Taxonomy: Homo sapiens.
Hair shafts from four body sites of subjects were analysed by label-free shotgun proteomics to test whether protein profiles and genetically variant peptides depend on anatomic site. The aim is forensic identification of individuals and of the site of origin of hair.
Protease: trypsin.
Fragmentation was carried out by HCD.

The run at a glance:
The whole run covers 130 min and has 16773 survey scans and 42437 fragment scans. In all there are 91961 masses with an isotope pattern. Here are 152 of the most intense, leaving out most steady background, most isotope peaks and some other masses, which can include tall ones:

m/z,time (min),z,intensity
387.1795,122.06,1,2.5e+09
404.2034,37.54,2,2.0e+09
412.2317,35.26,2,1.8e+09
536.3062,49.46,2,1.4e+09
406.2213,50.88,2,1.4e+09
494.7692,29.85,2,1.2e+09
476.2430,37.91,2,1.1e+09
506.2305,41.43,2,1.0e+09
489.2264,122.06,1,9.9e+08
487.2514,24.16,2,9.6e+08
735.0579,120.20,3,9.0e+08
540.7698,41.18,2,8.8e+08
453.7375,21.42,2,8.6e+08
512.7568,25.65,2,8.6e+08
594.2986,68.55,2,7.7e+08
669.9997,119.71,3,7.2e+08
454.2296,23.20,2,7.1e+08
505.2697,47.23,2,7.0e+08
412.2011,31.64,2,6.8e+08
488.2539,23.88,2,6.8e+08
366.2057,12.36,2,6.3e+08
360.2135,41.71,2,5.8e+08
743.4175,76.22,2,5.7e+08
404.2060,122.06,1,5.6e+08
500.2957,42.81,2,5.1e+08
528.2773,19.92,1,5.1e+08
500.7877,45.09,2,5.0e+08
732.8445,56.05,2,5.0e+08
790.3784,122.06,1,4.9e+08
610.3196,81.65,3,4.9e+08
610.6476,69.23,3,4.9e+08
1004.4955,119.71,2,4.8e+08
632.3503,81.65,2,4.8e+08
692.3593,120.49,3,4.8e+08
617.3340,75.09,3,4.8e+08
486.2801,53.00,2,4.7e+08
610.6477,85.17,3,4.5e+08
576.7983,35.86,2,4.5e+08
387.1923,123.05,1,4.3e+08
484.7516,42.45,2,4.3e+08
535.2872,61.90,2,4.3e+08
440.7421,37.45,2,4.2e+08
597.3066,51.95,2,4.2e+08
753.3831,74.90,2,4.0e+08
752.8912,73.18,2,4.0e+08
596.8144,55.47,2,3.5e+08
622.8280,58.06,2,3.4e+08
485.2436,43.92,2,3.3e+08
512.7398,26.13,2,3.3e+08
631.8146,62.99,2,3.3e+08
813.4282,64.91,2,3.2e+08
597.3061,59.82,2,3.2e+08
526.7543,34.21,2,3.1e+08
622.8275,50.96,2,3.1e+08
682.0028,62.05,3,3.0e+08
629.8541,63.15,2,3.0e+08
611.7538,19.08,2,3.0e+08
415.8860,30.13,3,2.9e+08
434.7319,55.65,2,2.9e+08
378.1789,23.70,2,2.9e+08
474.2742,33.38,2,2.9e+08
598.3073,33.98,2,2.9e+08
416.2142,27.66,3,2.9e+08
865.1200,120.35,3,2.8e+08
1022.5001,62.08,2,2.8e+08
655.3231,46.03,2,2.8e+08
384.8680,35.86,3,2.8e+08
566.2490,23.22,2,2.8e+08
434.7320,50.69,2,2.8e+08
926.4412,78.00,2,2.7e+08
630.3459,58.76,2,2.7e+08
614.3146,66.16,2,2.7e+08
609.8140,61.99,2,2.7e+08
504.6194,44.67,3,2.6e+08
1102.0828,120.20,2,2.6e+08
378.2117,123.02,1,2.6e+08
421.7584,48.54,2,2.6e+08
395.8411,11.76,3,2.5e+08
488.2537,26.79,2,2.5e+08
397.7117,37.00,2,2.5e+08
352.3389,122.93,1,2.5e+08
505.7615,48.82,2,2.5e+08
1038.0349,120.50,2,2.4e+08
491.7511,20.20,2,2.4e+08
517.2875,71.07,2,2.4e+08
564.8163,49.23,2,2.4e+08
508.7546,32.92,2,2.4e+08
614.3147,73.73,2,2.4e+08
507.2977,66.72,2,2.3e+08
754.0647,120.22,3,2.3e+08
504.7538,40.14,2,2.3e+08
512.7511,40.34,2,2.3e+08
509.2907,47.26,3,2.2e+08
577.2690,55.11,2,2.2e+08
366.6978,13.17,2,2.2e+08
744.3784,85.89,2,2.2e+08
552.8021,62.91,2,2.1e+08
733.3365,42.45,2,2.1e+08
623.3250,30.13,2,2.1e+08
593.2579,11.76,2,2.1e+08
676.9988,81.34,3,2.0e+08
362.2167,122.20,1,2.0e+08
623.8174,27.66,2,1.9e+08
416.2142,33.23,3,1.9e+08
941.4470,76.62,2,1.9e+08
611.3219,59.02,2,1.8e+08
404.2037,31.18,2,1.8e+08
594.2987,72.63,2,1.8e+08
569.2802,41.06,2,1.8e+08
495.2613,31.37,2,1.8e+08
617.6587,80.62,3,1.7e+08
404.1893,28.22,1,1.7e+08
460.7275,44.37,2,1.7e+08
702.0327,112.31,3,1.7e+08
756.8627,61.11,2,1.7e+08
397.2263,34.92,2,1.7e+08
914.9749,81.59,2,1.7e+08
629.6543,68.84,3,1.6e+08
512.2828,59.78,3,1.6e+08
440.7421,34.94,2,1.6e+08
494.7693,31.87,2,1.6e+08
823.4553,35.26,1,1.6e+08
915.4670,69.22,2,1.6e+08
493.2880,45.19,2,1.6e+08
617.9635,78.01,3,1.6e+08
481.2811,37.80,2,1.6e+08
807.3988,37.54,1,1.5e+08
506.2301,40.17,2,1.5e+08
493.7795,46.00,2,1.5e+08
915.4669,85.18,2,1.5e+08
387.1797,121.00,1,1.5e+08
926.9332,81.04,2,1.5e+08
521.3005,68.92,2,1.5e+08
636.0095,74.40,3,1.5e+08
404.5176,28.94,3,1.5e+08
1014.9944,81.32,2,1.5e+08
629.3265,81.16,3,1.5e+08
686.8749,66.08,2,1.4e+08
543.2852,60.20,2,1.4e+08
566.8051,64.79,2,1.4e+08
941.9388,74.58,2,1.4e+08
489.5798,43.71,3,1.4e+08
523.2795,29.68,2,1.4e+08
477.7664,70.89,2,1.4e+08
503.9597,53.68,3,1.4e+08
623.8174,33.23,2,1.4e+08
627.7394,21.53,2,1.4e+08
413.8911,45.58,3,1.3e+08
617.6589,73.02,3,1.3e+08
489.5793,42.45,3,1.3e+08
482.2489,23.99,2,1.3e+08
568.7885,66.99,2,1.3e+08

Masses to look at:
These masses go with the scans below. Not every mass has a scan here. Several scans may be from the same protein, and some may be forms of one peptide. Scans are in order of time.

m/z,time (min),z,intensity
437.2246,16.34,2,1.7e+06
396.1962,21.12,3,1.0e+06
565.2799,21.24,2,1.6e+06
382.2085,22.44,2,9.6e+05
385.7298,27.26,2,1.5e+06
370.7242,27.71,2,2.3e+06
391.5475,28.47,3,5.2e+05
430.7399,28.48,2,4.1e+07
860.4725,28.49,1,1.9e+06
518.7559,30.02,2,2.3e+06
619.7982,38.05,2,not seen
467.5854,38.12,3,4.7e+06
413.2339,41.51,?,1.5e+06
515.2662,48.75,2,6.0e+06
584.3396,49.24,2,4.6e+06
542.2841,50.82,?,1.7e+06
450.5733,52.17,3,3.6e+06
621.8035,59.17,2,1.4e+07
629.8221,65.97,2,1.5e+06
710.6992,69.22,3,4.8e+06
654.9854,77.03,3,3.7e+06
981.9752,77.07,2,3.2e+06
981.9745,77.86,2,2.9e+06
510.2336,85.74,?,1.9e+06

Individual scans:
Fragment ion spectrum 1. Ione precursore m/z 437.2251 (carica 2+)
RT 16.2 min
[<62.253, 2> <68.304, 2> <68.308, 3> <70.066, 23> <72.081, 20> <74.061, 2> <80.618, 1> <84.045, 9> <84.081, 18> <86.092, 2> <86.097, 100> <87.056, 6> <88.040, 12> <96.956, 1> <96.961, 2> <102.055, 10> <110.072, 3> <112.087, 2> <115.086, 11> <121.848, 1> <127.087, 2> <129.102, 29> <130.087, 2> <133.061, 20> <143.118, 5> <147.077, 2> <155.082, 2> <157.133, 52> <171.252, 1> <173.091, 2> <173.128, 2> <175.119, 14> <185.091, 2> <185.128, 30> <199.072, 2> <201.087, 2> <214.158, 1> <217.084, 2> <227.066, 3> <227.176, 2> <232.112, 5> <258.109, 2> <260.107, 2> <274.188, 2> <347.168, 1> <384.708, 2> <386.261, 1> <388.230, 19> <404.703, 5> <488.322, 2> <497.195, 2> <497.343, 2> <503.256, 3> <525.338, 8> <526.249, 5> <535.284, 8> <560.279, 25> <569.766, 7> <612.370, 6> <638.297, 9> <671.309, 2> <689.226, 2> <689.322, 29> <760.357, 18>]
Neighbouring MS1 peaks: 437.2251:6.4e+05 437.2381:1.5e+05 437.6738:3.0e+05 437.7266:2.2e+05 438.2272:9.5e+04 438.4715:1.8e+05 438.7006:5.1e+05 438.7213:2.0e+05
Labelled peaks:
175.119 → y1 +R
274.188 → y2 +V
388.230 → y3 +N
503.256 → y4 +D
560.279 → y5 +G
689.322 → y6 +E
760.357 → y7 +A
185.128 → b2 +LA
671.309 → y6-H2O
157.133 → a2
173.091 → int(AE-CO)
201.087 → int(AE)
258.109 → int(AEG)
72.081 → V immonium
84.045 → E-H2O immonium
86.097 → L/I immonium
87.056 → N immonium
88.040 → D immonium
102.055 → E immonium
112.087 → R-NH3 immonium
Best candidate: LAEGDNVR
P(correct): 0.99

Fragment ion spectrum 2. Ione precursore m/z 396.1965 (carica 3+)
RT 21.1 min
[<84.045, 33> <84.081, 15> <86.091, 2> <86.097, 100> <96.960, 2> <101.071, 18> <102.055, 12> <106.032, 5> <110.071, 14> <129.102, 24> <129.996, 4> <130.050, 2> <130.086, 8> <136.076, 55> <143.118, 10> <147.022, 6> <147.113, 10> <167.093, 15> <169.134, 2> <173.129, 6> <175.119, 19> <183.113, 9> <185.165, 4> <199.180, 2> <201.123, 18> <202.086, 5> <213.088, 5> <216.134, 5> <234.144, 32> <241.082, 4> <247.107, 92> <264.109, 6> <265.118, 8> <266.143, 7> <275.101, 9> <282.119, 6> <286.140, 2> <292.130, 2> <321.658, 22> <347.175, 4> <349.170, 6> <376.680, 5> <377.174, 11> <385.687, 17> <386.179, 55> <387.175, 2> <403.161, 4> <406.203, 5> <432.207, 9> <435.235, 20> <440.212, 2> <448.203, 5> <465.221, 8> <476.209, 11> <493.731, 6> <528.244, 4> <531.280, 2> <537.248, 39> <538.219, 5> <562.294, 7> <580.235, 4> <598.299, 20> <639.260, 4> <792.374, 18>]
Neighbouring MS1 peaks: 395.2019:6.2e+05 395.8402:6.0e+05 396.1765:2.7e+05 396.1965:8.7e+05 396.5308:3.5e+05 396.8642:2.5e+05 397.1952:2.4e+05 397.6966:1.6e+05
Labelled peaks:
175.119 → y1 +R
435.235 → y3 +PY
598.299 → y4 +Y
792.374 → y5 +H[+57.0215]
465.221 → y6++ +H
493.731 → y7++ +G
537.248 → y8++ +S
201.123 → b2 +IS
376.680 → b6++
528.244 → y8-H2O++
183.113 → b2-H2O
286.140 → b5-H2O++
173.129 → a2
264.109 → int(SGH-H2O)
282.119 → int(SGH)
86.097 → L/I immonium
110.071 → H immonium
136.076 → Y immonium
Best candidate: ISGHH[+57.0215]YPYR
P(correct): 0.70
Also possible: another sequence or form - 0.30

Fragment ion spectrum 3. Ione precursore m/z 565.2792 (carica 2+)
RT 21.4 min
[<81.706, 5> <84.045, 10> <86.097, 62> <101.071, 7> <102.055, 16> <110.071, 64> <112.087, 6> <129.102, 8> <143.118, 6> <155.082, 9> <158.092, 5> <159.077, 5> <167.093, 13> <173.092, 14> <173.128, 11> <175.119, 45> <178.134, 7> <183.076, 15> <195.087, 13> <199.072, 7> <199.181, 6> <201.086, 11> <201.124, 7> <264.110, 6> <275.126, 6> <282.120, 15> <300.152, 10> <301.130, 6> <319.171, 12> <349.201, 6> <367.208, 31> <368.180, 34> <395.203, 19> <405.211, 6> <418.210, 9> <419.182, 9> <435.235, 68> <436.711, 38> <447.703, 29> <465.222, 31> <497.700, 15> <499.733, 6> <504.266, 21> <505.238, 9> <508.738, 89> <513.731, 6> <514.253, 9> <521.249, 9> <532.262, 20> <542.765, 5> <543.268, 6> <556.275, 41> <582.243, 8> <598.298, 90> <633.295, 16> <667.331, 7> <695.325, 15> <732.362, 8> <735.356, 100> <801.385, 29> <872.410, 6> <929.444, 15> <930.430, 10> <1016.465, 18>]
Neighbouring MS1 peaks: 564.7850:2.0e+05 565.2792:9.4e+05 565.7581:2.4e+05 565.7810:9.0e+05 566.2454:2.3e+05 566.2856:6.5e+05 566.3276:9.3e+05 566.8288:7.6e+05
Labelled peaks:
175.119 → y1 +R
435.235 → y3 +PY
598.298 → y4 +Y
735.356 → y5 +H
368.180 → y5++
872.410 → y6 +H
436.711 → y6++
929.444 → y7 +G
465.222 → y7++
1016.465 → y8 +S
508.738 → y8++
201.124 → b2 +IS
395.203 → b4 +GH
532.262 → b5 +H
695.325 → b6 +Y
158.092 → y1-NH3
418.210 → y3-NH3
499.733 → y8-H2O++
514.253 → b5-H2O
173.128 → a2
367.208 → a4
504.266 → a5
667.331 → a6
556.275 → p-H2O++
167.093 → int(GH-CO)
195.087 → int(GH)
264.110 → int(SGH-H2O)
275.126 → int(HH)
282.120 → int(SGH)
301.130 → int(HY)
86.097 → L/I immonium
110.071 → H immonium
112.087 → R-NH3 immonium
Best candidate: ISGHHYPYR
P(correct): 0.99

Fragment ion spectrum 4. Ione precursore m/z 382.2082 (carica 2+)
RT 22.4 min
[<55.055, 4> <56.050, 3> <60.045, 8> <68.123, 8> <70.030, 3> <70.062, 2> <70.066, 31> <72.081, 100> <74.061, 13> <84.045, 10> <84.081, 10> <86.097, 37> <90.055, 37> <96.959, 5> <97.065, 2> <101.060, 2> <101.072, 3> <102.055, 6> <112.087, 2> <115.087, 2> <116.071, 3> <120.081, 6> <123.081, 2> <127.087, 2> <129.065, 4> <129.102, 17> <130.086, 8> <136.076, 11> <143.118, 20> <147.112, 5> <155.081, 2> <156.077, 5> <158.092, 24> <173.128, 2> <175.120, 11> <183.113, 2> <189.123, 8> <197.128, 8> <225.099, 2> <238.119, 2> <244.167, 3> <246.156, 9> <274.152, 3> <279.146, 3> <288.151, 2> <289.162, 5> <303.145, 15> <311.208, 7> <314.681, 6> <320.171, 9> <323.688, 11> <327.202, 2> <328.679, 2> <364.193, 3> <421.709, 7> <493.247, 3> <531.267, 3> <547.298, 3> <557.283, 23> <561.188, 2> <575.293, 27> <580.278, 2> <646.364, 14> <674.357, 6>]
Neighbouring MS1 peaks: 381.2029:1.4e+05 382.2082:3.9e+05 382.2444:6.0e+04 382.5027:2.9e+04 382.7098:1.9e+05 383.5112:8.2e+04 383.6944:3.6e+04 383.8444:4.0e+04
Labelled peaks:
90.055 → y1 +A
189.123 → y2 +V
320.171 → b2 +YR
575.293 → b5 +PGT
288.151 → b5++
674.357 → b6 +V
303.145 → b2-NH3
557.283 → b5-H2O
279.146 → b5-H2O++
328.679 → b6-H2O++
547.298 → a5
646.364 → a6
127.087 → int(PG-CO)
155.081 → int(PG)
70.066 → P immonium
72.081 → V immonium
74.061 → T immonium
112.087 → R-NH3 immonium
136.076 → Y immonium
Best candidate: YRPGTVA
P(correct): 0.65
Also possible: another sequence or form - 0.35

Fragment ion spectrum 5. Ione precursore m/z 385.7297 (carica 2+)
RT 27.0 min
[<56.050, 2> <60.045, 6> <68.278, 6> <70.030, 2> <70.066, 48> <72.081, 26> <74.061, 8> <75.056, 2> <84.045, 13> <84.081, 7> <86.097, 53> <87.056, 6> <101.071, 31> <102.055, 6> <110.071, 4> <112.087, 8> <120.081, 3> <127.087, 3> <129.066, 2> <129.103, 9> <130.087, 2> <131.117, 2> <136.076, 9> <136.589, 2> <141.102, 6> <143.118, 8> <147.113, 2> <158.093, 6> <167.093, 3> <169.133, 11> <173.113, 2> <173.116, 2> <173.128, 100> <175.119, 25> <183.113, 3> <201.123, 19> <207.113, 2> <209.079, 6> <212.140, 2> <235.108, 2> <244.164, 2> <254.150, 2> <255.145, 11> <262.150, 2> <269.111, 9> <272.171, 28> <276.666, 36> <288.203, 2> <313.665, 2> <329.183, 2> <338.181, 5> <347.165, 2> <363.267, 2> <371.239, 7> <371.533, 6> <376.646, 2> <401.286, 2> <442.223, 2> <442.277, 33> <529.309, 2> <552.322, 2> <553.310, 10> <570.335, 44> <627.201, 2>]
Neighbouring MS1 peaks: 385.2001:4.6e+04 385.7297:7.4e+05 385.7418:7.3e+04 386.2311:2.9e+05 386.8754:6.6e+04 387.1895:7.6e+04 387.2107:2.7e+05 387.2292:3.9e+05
Labelled peaks:
175.119 → y1 +R
272.171 → y2 +P
371.239 → y3 +V
442.277 → y4 +A
570.335 → y5 +Q
201.123 → b2 +SL
329.183 → b3 +Q
158.093 → y1-NH3
255.145 → y2-NH3
553.310 → y5-NH3
183.113 → b2-H2O
60.045 → a1
173.128 → a2
70.066 → P immonium
72.081 → V immonium
84.045 → Q-NH3 immonium
86.097 → L/I immonium
101.071 → Q immonium
112.087 → R-NH3 immonium
Best candidate: SLQAVPR
P(correct): 0.98

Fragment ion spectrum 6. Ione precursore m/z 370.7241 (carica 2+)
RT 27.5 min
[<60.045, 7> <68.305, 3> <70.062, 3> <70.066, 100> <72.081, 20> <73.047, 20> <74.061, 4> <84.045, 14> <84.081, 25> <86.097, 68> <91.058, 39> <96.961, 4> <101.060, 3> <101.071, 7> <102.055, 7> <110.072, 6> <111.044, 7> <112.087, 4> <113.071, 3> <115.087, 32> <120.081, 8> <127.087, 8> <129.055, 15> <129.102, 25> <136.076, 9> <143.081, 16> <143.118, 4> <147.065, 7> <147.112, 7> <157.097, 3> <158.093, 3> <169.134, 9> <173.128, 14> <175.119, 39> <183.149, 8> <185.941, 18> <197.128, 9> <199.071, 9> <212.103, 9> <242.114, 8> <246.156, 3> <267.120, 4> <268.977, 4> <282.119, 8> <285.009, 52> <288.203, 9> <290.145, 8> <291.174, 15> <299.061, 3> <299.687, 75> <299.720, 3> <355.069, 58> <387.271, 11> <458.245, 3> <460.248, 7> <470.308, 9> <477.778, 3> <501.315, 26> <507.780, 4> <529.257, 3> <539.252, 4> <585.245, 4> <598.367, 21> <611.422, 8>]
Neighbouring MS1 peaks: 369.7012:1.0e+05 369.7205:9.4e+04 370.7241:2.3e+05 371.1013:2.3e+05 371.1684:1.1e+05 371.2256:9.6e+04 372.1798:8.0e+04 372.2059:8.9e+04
Labelled peaks:
175.119 → y1 +R
288.203 → y2 +L
387.271 → y3 +V
501.315 → y4 +N
598.367 → y5 +P
299.687 → y5++
143.081 → b2 +AA
158.093 → y1-NH3
291.174 → y5-NH3++
115.087 → a2
212.103 → int(PN)
70.066 → P immonium
72.081 → V immonium
86.097 → L/I immonium
112.087 → R-NH3 immonium
Best candidate: AAPNVLR
P(correct): 0.98

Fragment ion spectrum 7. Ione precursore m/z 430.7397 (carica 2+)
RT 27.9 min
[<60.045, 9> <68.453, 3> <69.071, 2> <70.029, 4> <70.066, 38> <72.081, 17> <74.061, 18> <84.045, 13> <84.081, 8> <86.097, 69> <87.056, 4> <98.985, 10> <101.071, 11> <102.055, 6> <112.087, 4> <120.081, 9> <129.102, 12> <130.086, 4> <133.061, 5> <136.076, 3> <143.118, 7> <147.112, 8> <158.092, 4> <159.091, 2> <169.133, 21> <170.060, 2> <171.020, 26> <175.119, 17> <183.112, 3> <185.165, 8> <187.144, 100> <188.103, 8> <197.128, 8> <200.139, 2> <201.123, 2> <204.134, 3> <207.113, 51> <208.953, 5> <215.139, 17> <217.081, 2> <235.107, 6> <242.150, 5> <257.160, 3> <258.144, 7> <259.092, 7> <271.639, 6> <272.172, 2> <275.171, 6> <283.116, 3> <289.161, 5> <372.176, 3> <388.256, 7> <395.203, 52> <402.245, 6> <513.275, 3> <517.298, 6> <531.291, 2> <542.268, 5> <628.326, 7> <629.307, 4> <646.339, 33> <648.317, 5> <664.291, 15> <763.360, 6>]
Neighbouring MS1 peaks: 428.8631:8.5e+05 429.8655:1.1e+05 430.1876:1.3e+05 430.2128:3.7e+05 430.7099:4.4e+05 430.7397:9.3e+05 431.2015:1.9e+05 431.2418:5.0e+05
Labelled peaks:
147.112 → y1 +K
275.171 → y2 +Q
388.256 → y3 +L
517.298 → y4 +E
646.339 → y5 +E
215.139 → b2 +TI
129.102 → y1-H2O
130.086 → y1-NH3
257.160 → y2-H2O
258.144 → y2-NH3
628.326 → y5-H2O
629.307 → y5-NH3
197.128 → b2-H2O
74.061 → a1
187.144 → a2
372.176 → int(IEE)
84.045 → E-H2O immonium
84.081 → K-NH3 immonium
86.097 → L/I immonium
101.071 → Q immonium
102.055 → E immonium
Best candidate: TIEELQK
P(correct): 0.85
Also possible: another sequence or form - 0.15

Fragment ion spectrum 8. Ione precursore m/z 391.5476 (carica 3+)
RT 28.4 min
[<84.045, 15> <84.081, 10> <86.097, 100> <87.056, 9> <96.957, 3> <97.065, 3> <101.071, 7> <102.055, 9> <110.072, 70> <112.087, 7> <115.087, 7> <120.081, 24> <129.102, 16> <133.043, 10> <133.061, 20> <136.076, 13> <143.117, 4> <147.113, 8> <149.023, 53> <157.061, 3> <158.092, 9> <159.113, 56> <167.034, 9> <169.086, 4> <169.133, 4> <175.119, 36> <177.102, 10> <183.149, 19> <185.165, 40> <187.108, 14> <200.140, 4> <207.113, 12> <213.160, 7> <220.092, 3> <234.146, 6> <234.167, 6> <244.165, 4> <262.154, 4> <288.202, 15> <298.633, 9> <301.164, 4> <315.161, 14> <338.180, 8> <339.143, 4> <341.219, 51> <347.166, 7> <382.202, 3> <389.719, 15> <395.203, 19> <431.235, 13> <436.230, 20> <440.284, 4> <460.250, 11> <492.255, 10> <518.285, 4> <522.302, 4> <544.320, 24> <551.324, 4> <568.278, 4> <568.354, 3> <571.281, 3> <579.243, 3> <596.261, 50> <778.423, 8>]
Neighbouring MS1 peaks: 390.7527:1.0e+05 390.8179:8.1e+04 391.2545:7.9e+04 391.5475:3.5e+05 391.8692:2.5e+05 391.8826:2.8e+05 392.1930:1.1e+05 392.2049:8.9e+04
Labelled peaks:
175.119 → y1 +R
431.235 → y3 +QQ
544.320 → y4 +L
389.719 → y6++ +PH
518.285 → y9++ +GSL
395.203 → b4
492.255 → b5 +P
315.161 → b6++ +H
158.092 → y1-NH3
84.045 → Q-NH3 immonium
86.097 → L/I immonium
101.071 → Q immonium
110.072 → H immonium
112.087 → R-NH3 immonium
Best candidate: HGSLPHLQQR
P(correct): 0.99

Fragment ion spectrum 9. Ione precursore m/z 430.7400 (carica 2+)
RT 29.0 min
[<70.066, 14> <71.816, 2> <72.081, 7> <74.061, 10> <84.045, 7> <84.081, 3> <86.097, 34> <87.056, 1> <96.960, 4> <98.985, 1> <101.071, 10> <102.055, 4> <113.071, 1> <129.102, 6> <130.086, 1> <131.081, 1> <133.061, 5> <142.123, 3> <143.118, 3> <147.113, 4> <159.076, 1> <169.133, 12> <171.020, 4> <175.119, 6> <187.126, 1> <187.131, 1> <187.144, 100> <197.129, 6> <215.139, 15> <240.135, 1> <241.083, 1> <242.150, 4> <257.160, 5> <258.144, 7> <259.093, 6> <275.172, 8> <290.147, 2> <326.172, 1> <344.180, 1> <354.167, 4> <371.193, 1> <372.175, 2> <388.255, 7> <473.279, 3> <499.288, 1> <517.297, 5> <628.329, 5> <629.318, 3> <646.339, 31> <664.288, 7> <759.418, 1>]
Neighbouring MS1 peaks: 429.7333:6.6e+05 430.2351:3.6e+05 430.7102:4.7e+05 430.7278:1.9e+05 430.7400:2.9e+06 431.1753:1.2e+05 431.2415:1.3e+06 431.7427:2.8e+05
The same precursor as scan 7. Recurring here: scan 7's b2, y1, y2, y3, y4 and y5.
Labelled peaks:
147.113 → y1 +K
275.172 → y2 +Q
388.255 → y3 +L
517.297 → y4 +E
646.339 → y5 +E
759.418 → y6 +I
215.139 → b2 +TI
344.180 → b3 +E
129.102 → y1-H2O
130.086 → y1-NH3
257.160 → y2-H2O
258.144 → y2-NH3
499.288 → y4-H2O
628.329 → y5-H2O
629.318 → y5-NH3
197.129 → b2-H2O
326.172 → b3-H2O
74.061 → a1
187.144 → a2
241.083 → int(EE-H2O)
242.150 → int(LQ)
259.093 → int(EE)
354.167 → int(IEE-H2O)
371.193 → int(ELQ)
372.175 → int(IEE)
84.045 → E-H2O immonium
84.081 → K-NH3 immonium
86.097 → L/I immonium
101.071 → Q immonium
102.055 → E immonium
Best candidate: TIEELQK
P(correct): 0.90

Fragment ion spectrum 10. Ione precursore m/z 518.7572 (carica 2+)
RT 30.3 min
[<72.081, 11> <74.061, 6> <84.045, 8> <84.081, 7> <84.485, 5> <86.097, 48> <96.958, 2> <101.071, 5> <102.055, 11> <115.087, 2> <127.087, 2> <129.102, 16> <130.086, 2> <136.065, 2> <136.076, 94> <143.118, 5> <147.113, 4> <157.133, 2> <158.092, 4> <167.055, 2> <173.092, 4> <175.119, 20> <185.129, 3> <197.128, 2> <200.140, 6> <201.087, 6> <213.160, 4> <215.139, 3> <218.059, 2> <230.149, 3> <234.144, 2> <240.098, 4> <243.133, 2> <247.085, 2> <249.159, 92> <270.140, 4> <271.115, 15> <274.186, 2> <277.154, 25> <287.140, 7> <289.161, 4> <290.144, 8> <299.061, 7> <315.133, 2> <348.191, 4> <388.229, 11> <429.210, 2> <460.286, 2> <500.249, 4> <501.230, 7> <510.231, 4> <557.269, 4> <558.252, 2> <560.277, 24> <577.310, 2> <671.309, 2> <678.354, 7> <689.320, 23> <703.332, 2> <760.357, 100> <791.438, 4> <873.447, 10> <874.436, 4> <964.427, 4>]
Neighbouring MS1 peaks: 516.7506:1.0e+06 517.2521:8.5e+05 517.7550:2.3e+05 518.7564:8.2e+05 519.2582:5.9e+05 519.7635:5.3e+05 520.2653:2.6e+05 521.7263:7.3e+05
Compared with scan 1, the neutral mass is about 163.06 Da heavier. The peaks in common include scan 1's y1, y2, y3, y5, y6 and y7. Shifted by that mass: that scan's b2 to 348.191 (b3 here).
Labelled peaks:
175.119 → y1 +R
274.186 → y2 +V
388.229 → y3 +N
560.277 → y5 +GD
689.320 → y6 +E
760.357 → y7 +A
873.447 → y8 +L
277.154 → b2 +YL
348.191 → b3 +A
158.092 → y1-NH3
671.309 → y6-H2O
249.159 → a2
157.133 → int(LA-CO)
173.092 → int(AE-CO)
185.129 → int(LA)
201.087 → int(AE)
72.081 → V immonium
84.045 → E-H2O immonium
86.097 → L/I immonium
102.055 → E immonium
136.076 → Y immonium
Best candidate: YLAEGDNVR
P(correct): 0.99

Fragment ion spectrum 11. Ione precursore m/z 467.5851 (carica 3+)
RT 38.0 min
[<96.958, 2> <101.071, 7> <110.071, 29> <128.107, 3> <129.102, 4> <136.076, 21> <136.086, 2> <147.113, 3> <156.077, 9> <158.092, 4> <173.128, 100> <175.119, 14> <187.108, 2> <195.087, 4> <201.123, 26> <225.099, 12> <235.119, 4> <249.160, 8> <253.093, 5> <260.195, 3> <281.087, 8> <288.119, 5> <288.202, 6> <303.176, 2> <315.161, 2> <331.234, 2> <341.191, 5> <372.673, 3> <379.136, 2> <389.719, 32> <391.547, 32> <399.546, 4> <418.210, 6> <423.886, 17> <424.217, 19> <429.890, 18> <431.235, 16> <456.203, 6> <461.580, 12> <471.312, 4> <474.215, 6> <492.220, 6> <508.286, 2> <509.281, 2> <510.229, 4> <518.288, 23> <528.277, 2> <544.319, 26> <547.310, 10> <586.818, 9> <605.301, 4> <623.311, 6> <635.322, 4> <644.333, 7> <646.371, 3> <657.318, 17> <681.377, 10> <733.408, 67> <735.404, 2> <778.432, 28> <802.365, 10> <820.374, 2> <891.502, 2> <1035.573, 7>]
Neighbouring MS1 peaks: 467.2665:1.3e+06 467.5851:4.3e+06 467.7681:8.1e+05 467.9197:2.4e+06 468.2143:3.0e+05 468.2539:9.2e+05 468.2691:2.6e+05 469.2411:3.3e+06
Compared with scan 8, this peptide measures about 228.11 Da heavier. Shared peaks include that scan's y1, y3, y4, y6++ and y9++. Moved by the same mass: scan 8's b4 to 623.311 (b6 here).
Labelled peaks:
175.119 → y1 +R
303.176 → y2 +Q
431.235 → y3 +Q
544.319 → y4 +L
681.377 → y5 +H
341.191 → y5++
778.432 → y6 +P
389.719 → y6++
891.502 → y7 +L
1035.573 → y9 +GS
518.288 → y9++
586.818 → y10++ +H
391.547 → y10+++
644.333 → y11++ +N[+0.9840]
429.890 → y11+++
510.229 → b5
623.311 → b6 +L
158.092 → y1-NH3
509.281 → y9-H2O++
635.322 → y11-H2O++
492.220 → b5-H2O
605.301 → b6-H2O
201.123 → a2
461.580 → p-H2O+++
101.071 → Q immonium
110.071 → H immonium
Best candidate: IN[+0.9840]HGSLPHLQQR
P(correct): 0.99

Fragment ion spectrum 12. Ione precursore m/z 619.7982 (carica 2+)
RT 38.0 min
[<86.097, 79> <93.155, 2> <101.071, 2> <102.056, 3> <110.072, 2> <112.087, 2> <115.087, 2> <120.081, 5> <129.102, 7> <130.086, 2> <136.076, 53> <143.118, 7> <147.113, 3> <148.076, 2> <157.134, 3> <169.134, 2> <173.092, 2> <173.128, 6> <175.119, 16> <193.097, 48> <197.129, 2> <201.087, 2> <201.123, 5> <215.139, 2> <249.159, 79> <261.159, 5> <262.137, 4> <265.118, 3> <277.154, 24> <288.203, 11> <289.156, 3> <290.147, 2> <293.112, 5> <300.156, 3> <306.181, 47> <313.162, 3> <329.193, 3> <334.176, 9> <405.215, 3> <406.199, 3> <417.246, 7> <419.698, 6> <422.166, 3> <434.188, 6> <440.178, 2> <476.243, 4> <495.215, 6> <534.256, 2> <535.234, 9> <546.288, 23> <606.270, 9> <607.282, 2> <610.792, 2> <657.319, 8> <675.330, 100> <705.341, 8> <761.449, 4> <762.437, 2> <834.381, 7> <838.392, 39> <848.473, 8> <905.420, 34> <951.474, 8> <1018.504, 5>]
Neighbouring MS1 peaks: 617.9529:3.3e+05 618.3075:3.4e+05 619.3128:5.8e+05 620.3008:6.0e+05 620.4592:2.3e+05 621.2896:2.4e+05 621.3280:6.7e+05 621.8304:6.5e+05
Labelled peaks:
147.113 → y1 +K
262.137 → y2 +D
434.188 → y4 +GD
535.234 → y5 +T
606.270 → y6 +A
705.341 → y7 +V
834.381 → y8 +E
905.420 → y9 +A
1018.504 → y10 +L
334.176 → b2 +[+57.0215]-YL
405.215 → b3 +A
534.256 → b4 +E
129.102 → y1-H2O
130.086 → y1-NH3
193.097 → a1
306.181 → a2
610.792 → p-H2O++
173.092 → int(AT)
201.087 → int(AE)
300.156 → int(AEV)
86.097 → L/I immonium
102.056 → E immonium
136.076 → Y immonium
Best candidate: [+57.0215]-YLAEVATGDDK
P(correct): 0.90

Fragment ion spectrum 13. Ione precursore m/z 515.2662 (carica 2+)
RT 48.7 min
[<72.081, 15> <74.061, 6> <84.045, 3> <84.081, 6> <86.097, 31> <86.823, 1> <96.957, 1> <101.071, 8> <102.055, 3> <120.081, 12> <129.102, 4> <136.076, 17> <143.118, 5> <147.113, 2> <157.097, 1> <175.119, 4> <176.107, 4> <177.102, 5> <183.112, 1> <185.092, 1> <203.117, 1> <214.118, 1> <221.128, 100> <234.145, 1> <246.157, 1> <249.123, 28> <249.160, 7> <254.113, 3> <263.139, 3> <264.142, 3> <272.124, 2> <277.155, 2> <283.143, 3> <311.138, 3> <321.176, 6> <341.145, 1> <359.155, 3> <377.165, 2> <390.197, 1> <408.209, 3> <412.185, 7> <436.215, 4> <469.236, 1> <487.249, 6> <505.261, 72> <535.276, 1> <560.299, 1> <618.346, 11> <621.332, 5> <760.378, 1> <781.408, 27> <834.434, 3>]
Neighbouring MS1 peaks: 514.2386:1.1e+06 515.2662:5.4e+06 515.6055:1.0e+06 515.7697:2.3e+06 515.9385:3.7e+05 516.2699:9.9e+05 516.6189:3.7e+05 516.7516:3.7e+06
Labelled peaks:
147.113 → y1 +K
234.145 → y2 +S
321.176 → y3 +S
408.209 → y4 +S
505.261 → y5 +P
618.346 → y6 +I
781.408 → y7 +Y
249.123 → b2 +TF
412.185 → b3 +Y
129.102 → y1-H2O
390.197 → y4-H2O
487.249 → y5-H2O
74.061 → a1
221.128 → a2
157.097 → int(PS-CO)
185.092 → int(PS)
249.160 → int(YI-CO)
254.113 → int(PSS-H2O)
272.124 → int(PSS)
277.155 → int(YI)
283.143 → int(FY-CO)
311.138 → int(FY)
359.155 → int(PSSS)
84.081 → K-NH3 immonium
86.097 → L/I immonium
120.081 → F immonium
136.076 → Y immonium
Best candidate: TFYIPSSSK
P(correct): 0.99

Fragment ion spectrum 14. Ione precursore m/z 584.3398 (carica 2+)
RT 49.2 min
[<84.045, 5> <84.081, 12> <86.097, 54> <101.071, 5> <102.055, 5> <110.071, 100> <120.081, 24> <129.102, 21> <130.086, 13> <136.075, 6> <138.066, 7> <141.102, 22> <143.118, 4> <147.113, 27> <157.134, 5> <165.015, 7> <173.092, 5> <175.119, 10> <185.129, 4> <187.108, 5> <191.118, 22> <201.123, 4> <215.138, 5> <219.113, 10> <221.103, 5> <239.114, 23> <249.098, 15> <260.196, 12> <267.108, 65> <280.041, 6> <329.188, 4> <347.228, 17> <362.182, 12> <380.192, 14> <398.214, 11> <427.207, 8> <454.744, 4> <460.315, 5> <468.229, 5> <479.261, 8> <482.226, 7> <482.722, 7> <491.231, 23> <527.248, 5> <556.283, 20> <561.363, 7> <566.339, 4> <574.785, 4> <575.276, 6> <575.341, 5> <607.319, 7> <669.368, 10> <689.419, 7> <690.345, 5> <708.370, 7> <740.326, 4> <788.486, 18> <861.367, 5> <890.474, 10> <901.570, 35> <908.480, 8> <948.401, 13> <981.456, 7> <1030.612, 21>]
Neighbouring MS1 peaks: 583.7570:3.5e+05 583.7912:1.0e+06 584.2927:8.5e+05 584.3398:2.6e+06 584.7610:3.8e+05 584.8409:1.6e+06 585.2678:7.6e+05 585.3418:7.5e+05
Labelled peaks:
147.113 → y1 +K
260.196 → y2 +L
347.228 → y3 +S
460.315 → y4 +L
561.363 → y5 +T
689.419 → y6 +Q
788.486 → y7 +V
901.570 → y8 +I
1030.612 → y9 +E
267.108 → b2 +HE
380.192 → b3 +I
479.261 → b4 +V
607.319 → b5 +Q
708.370 → b6 +T
908.480 → b8 +LS
454.744 → b8++
129.102 → y1-H2O
130.086 → y1-NH3
249.098 → b2-H2O
362.182 → b3-H2O
890.474 → b8-H2O
239.114 → a2
201.123 → int(LS)
215.138 → int(TL)
84.045 → E-H2O immonium
84.081 → K-NH3 immonium
86.097 → L/I immonium
101.071 → Q immonium
102.055 → E immonium
110.071 → H immonium
Best candidate: HEIVQTLSLK
P(correct): 0.99

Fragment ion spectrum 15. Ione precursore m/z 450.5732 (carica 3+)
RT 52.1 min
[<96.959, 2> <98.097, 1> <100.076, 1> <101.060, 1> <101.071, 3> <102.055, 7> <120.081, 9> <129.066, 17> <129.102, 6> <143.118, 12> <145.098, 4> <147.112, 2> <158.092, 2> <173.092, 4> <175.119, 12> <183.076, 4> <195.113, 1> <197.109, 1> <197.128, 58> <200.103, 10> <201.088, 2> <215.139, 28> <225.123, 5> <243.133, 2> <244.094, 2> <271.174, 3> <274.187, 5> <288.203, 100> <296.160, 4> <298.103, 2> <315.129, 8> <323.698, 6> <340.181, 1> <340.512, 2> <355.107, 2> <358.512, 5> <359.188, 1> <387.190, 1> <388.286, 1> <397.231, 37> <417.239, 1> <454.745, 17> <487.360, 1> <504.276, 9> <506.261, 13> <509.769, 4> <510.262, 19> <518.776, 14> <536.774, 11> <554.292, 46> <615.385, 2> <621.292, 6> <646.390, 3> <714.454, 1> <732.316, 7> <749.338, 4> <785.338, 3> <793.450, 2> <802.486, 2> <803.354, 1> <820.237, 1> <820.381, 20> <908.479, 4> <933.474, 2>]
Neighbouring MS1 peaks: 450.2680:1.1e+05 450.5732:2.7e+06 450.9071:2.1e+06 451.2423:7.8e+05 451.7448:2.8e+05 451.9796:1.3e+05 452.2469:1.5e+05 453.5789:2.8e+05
Labelled peaks: none made
Best candidate: none found

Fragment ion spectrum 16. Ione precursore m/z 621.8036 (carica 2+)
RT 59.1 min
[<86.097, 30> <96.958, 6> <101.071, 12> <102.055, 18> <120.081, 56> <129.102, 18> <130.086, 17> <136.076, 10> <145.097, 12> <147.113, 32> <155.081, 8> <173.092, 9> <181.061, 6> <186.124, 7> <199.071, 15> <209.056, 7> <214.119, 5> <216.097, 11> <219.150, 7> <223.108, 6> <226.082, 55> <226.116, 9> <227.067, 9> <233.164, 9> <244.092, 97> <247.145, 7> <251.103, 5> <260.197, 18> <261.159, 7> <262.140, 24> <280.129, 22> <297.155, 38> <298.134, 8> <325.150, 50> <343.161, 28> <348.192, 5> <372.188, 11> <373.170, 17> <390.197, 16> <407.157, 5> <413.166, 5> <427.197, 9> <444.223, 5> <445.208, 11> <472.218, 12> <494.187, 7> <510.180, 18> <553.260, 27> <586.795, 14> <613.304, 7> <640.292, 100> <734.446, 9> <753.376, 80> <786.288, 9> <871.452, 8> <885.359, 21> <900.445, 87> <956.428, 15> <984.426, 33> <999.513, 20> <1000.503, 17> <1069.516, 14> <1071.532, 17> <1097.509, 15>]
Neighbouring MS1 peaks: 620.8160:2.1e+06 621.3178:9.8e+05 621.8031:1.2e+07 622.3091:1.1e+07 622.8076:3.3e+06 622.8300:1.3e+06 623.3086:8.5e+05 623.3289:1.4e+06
Labelled peaks:
147.113 → y1 +K
262.140 → y2 +D
390.197 → y3 +Q
553.260 → y4 +Y
640.292 → y5 +S
753.376 → y6 +L
900.445 → y7 +F
999.513 → y8 +V
244.092 → b2 +EN
343.161 → b3 +V
129.102 → y1-H2O
130.086 → y1-NH3
372.188 → y3-H2O
373.170 → y3-NH3
226.082 → b2-H2O
227.067 → b2-NH3
325.150 → b3-H2O
472.218 → b4-H2O
102.055 → a1
216.097 → a2
186.124 → int(NV-CO)
214.119 → int(NV)
219.150 → int(VF-CO)
223.108 → int(SY-CO)
233.164 → int(FL-CO)
247.145 → int(VF)
251.103 → int(SY)
261.159 → int(FL)
348.192 → int(FLS)
407.157 → int(YQD)
494.187 → int(SYQD)
86.097 → L/I immonium
101.071 → Q immonium
120.081 → F immonium
136.076 → Y immonium
Best candidate: ENVFLSYQDK
P(correct): 0.99

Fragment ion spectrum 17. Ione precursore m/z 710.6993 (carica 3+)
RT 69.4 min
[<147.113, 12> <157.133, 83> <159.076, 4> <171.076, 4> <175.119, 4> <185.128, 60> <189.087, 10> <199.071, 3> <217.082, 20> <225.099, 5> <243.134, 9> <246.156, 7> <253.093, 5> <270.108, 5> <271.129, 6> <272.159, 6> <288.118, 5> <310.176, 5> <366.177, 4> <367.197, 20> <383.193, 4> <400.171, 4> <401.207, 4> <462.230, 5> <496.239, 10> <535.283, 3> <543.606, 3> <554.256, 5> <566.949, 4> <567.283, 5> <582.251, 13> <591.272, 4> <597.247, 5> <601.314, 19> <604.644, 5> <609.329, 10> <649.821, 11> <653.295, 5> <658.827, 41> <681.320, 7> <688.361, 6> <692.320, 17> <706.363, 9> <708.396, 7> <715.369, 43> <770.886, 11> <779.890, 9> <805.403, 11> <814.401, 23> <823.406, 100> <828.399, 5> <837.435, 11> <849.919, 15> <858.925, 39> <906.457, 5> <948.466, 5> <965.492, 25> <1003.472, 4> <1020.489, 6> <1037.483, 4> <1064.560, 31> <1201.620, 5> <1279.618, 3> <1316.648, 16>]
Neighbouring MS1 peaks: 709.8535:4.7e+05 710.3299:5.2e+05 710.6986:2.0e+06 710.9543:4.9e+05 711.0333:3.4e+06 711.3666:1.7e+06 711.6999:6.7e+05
Labelled peaks:
147.113 → y1 +K
310.176 → y2 +Y
367.197 → y3 +G
496.239 → y4 +E
609.329 → y5 +L
708.396 → y6 +V
837.435 → y7 +E
965.492 → y8 +Q
1064.560 → y9 +V
1201.620 → y10 +H
601.314 → y10++
1316.648 → y11 +D
658.827 → y11++
715.369 → y12++ +L
779.890 → y13++ +E
823.406 → y14++ +S
858.925 → y15++ +A
948.466 → y8-NH3
649.821 → y11-H2O++
706.363 → y12-H2O++
770.886 → y13-H2O++
814.401 → y14-H2O++
849.919 → y15-H2O++
906.457 → y16-H2O++
157.133 → int(LA-CO)
159.076 → int(AS)
185.128 → int(LA)
189.087 → int(SE-CO)
199.071 → int(SE-H2O)
217.082 → int(SE)
225.099 → int(DH-CO)
243.134 → int(EL)
253.093 → int(DH)
270.108 → int(ASE-H2O)
272.159 → int(LAS)
288.118 → int(ASE)
366.177 → int(LDH)
Best candidate: SGRLASELDHVQEVLEGYK
P(correct): 0.99

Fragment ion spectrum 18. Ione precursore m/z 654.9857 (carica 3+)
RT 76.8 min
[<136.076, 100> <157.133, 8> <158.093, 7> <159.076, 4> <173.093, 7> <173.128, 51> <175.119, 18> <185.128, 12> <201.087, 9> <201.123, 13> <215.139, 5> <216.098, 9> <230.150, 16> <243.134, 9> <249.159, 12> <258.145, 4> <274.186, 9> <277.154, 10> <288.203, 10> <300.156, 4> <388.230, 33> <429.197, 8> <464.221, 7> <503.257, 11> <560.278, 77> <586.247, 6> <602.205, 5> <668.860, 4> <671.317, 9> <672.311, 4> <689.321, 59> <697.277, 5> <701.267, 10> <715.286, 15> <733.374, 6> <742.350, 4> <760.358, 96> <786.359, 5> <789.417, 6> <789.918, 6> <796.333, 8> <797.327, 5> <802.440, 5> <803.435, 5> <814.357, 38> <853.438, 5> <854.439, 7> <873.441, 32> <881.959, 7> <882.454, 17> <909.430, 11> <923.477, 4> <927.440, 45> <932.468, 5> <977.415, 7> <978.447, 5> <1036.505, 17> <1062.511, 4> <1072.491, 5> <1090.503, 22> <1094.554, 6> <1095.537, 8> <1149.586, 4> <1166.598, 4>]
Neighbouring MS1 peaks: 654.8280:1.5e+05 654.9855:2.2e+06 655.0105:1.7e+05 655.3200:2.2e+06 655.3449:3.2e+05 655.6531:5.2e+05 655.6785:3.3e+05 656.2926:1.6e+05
Relative to scan 10, the neutral mass is about 926.44 Da heavier. Shared peaks include that scan's y1, y2, y3, y5, y6, y7 and y8.
Labelled peaks:
175.119 → y1 +R
274.186 → y2 +V
388.230 → y3 +N
503.257 → y4 +D
560.278 → y5 +G
689.321 → y6 +E
760.358 → y7 +A
873.441 → y8 +L
1036.505 → y9 +Y
1149.586 → y10 +L
586.247 → b6
715.286 → b7 +E
814.357 → b8 +V
927.440 → b9 +L
1090.503 → b10 +Y
158.093 → y1-NH3
671.317 → y6-H2O
742.350 → y7-H2O
697.277 → b7-H2O
797.327 → b8-NH3
909.430 → b9-H2O
1072.491 → b10-H2O
201.123 → a2
258.145 → a3
786.359 → a8
1062.511 → a10
157.133 → int(LA-CO)
173.093 → int(AE-CO)
185.128 → int(LA)
201.087 → int(AE)
249.159 → int(LY-CO)
277.154 → int(LY)
136.076 → Y immonium
Best candidate: IN[+0.9840]GDGQEVLYLAEGDNVR
P(correct): 0.95

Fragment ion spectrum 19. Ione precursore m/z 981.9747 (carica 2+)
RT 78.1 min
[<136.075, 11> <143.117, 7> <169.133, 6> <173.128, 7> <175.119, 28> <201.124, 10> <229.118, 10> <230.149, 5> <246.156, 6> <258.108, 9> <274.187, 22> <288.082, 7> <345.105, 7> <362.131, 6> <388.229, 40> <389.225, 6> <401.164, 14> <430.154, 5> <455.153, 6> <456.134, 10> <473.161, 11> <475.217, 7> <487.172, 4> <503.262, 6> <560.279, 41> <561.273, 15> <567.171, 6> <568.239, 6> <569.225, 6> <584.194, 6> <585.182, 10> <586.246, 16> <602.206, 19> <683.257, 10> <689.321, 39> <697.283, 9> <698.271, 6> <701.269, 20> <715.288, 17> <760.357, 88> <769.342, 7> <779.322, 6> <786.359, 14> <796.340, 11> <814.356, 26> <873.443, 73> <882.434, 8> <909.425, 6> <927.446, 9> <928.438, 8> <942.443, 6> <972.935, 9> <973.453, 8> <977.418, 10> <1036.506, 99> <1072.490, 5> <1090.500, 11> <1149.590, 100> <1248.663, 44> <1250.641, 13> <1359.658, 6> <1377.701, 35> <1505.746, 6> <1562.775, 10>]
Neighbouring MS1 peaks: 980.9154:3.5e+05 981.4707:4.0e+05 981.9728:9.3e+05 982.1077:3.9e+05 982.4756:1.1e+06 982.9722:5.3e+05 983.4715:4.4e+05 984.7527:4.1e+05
The same neutral mass as scan 18, in a different charge state. Recurring here: that scan's y3, y4, y5, y6, y7, y8, y9 and y10.
Labelled peaks:
175.119 → y1 +R
274.187 → y2 +V
388.229 → y3 +N
503.262 → y4 +D
560.279 → y5 +G
689.321 → y6 +E
760.357 → y7 +A
873.443 → y8 +L
1036.506 → y9 +Y
1149.590 → y10 +L
1248.663 → y11 +V
1377.701 → y12 +E
1505.746 → y13 +Q
1562.775 → y14 +G
229.118 → b2 +IN[+0.9840]
401.164 → b4 +GD
586.246 → b6 +GQ
715.288 → b7 +E
814.356 → b8 +V
927.446 → b9 +L
1090.500 → b10 +Y
568.239 → b6-H2O
569.225 → b6-NH3
697.283 → b7-H2O
796.340 → b8-H2O
909.425 → b9-H2O
1072.490 → b10-H2O
201.124 → a2
786.359 → a8
973.453 → p-NH3++
258.108 → int(QE)
288.082 → int(N[+0.9840]GD)
345.105 → int(N[+0.9840]GDG)
430.154 → int(DGQE)
136.075 → Y immonium
Best candidate: IN[+0.9840]GDGQEVLYLAEGDNVR
P(correct): 0.98

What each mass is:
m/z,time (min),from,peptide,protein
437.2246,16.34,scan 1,LAEGDNVR,VSIG8
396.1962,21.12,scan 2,ISGHH[+57.0215]YPYR (uncertain),"VSIG8, if the peptide is right"
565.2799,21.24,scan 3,ISGHHYPYR,VSIG8
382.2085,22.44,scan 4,YRPGTVA (uncertain),"H3-3A (or a close relative), if the peptide is right"
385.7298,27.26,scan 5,SLQAVPR,PKP3
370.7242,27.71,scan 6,AAPNVLR,SELENBP1
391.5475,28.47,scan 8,HGSLPHLQQR,VSIG8
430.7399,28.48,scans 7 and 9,TIEELQK,-
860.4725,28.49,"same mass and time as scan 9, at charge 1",TIEELQK,-
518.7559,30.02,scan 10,YLAEGDNVR,VSIG8
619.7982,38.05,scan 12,[+57.0215]-YLAEVATGDDK,SFN
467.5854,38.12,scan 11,IN[+0.9840]HGSLPHLQQR,VSIG8
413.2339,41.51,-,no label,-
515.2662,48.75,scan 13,TFYIPSSSK,KRTAP16-1 (or a close relative)
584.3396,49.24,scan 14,HEIVQTLSLK,SELENBP1
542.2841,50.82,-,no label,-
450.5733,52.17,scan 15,no label,-
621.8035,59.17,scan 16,ENVFLSYQDK,VSIG8
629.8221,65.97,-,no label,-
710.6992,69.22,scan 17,SGRLASELDHVQEVLEGYK,-
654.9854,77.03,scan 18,IN[+0.9840]GDGQEVLYLAEGDNVR,VSIG8
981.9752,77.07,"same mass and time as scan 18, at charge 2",IN[+0.9840]GDGQEVLYLAEGDNVR,VSIG8
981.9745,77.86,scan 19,IN[+0.9840]GDGQEVLYLAEGDNVR,VSIG8
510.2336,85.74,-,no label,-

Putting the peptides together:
- Scans 1, 3, 8, 10, 11, 16, 18 and 19: 7 peptides of V-set and immunoglobulin domain-containing protein 8 (VSIG8, P0DPA2). These scans cover residues 24-41, 74-83, 85-96 and 183-191 of its 414 residues. Scan 2 may belong here too.
- Scans 6 and 14: 2 peptides of Methanethiol oxidase (SELENBP1, Q13228). These scans cover residues 205-211 and 236-245 of its 472 residues.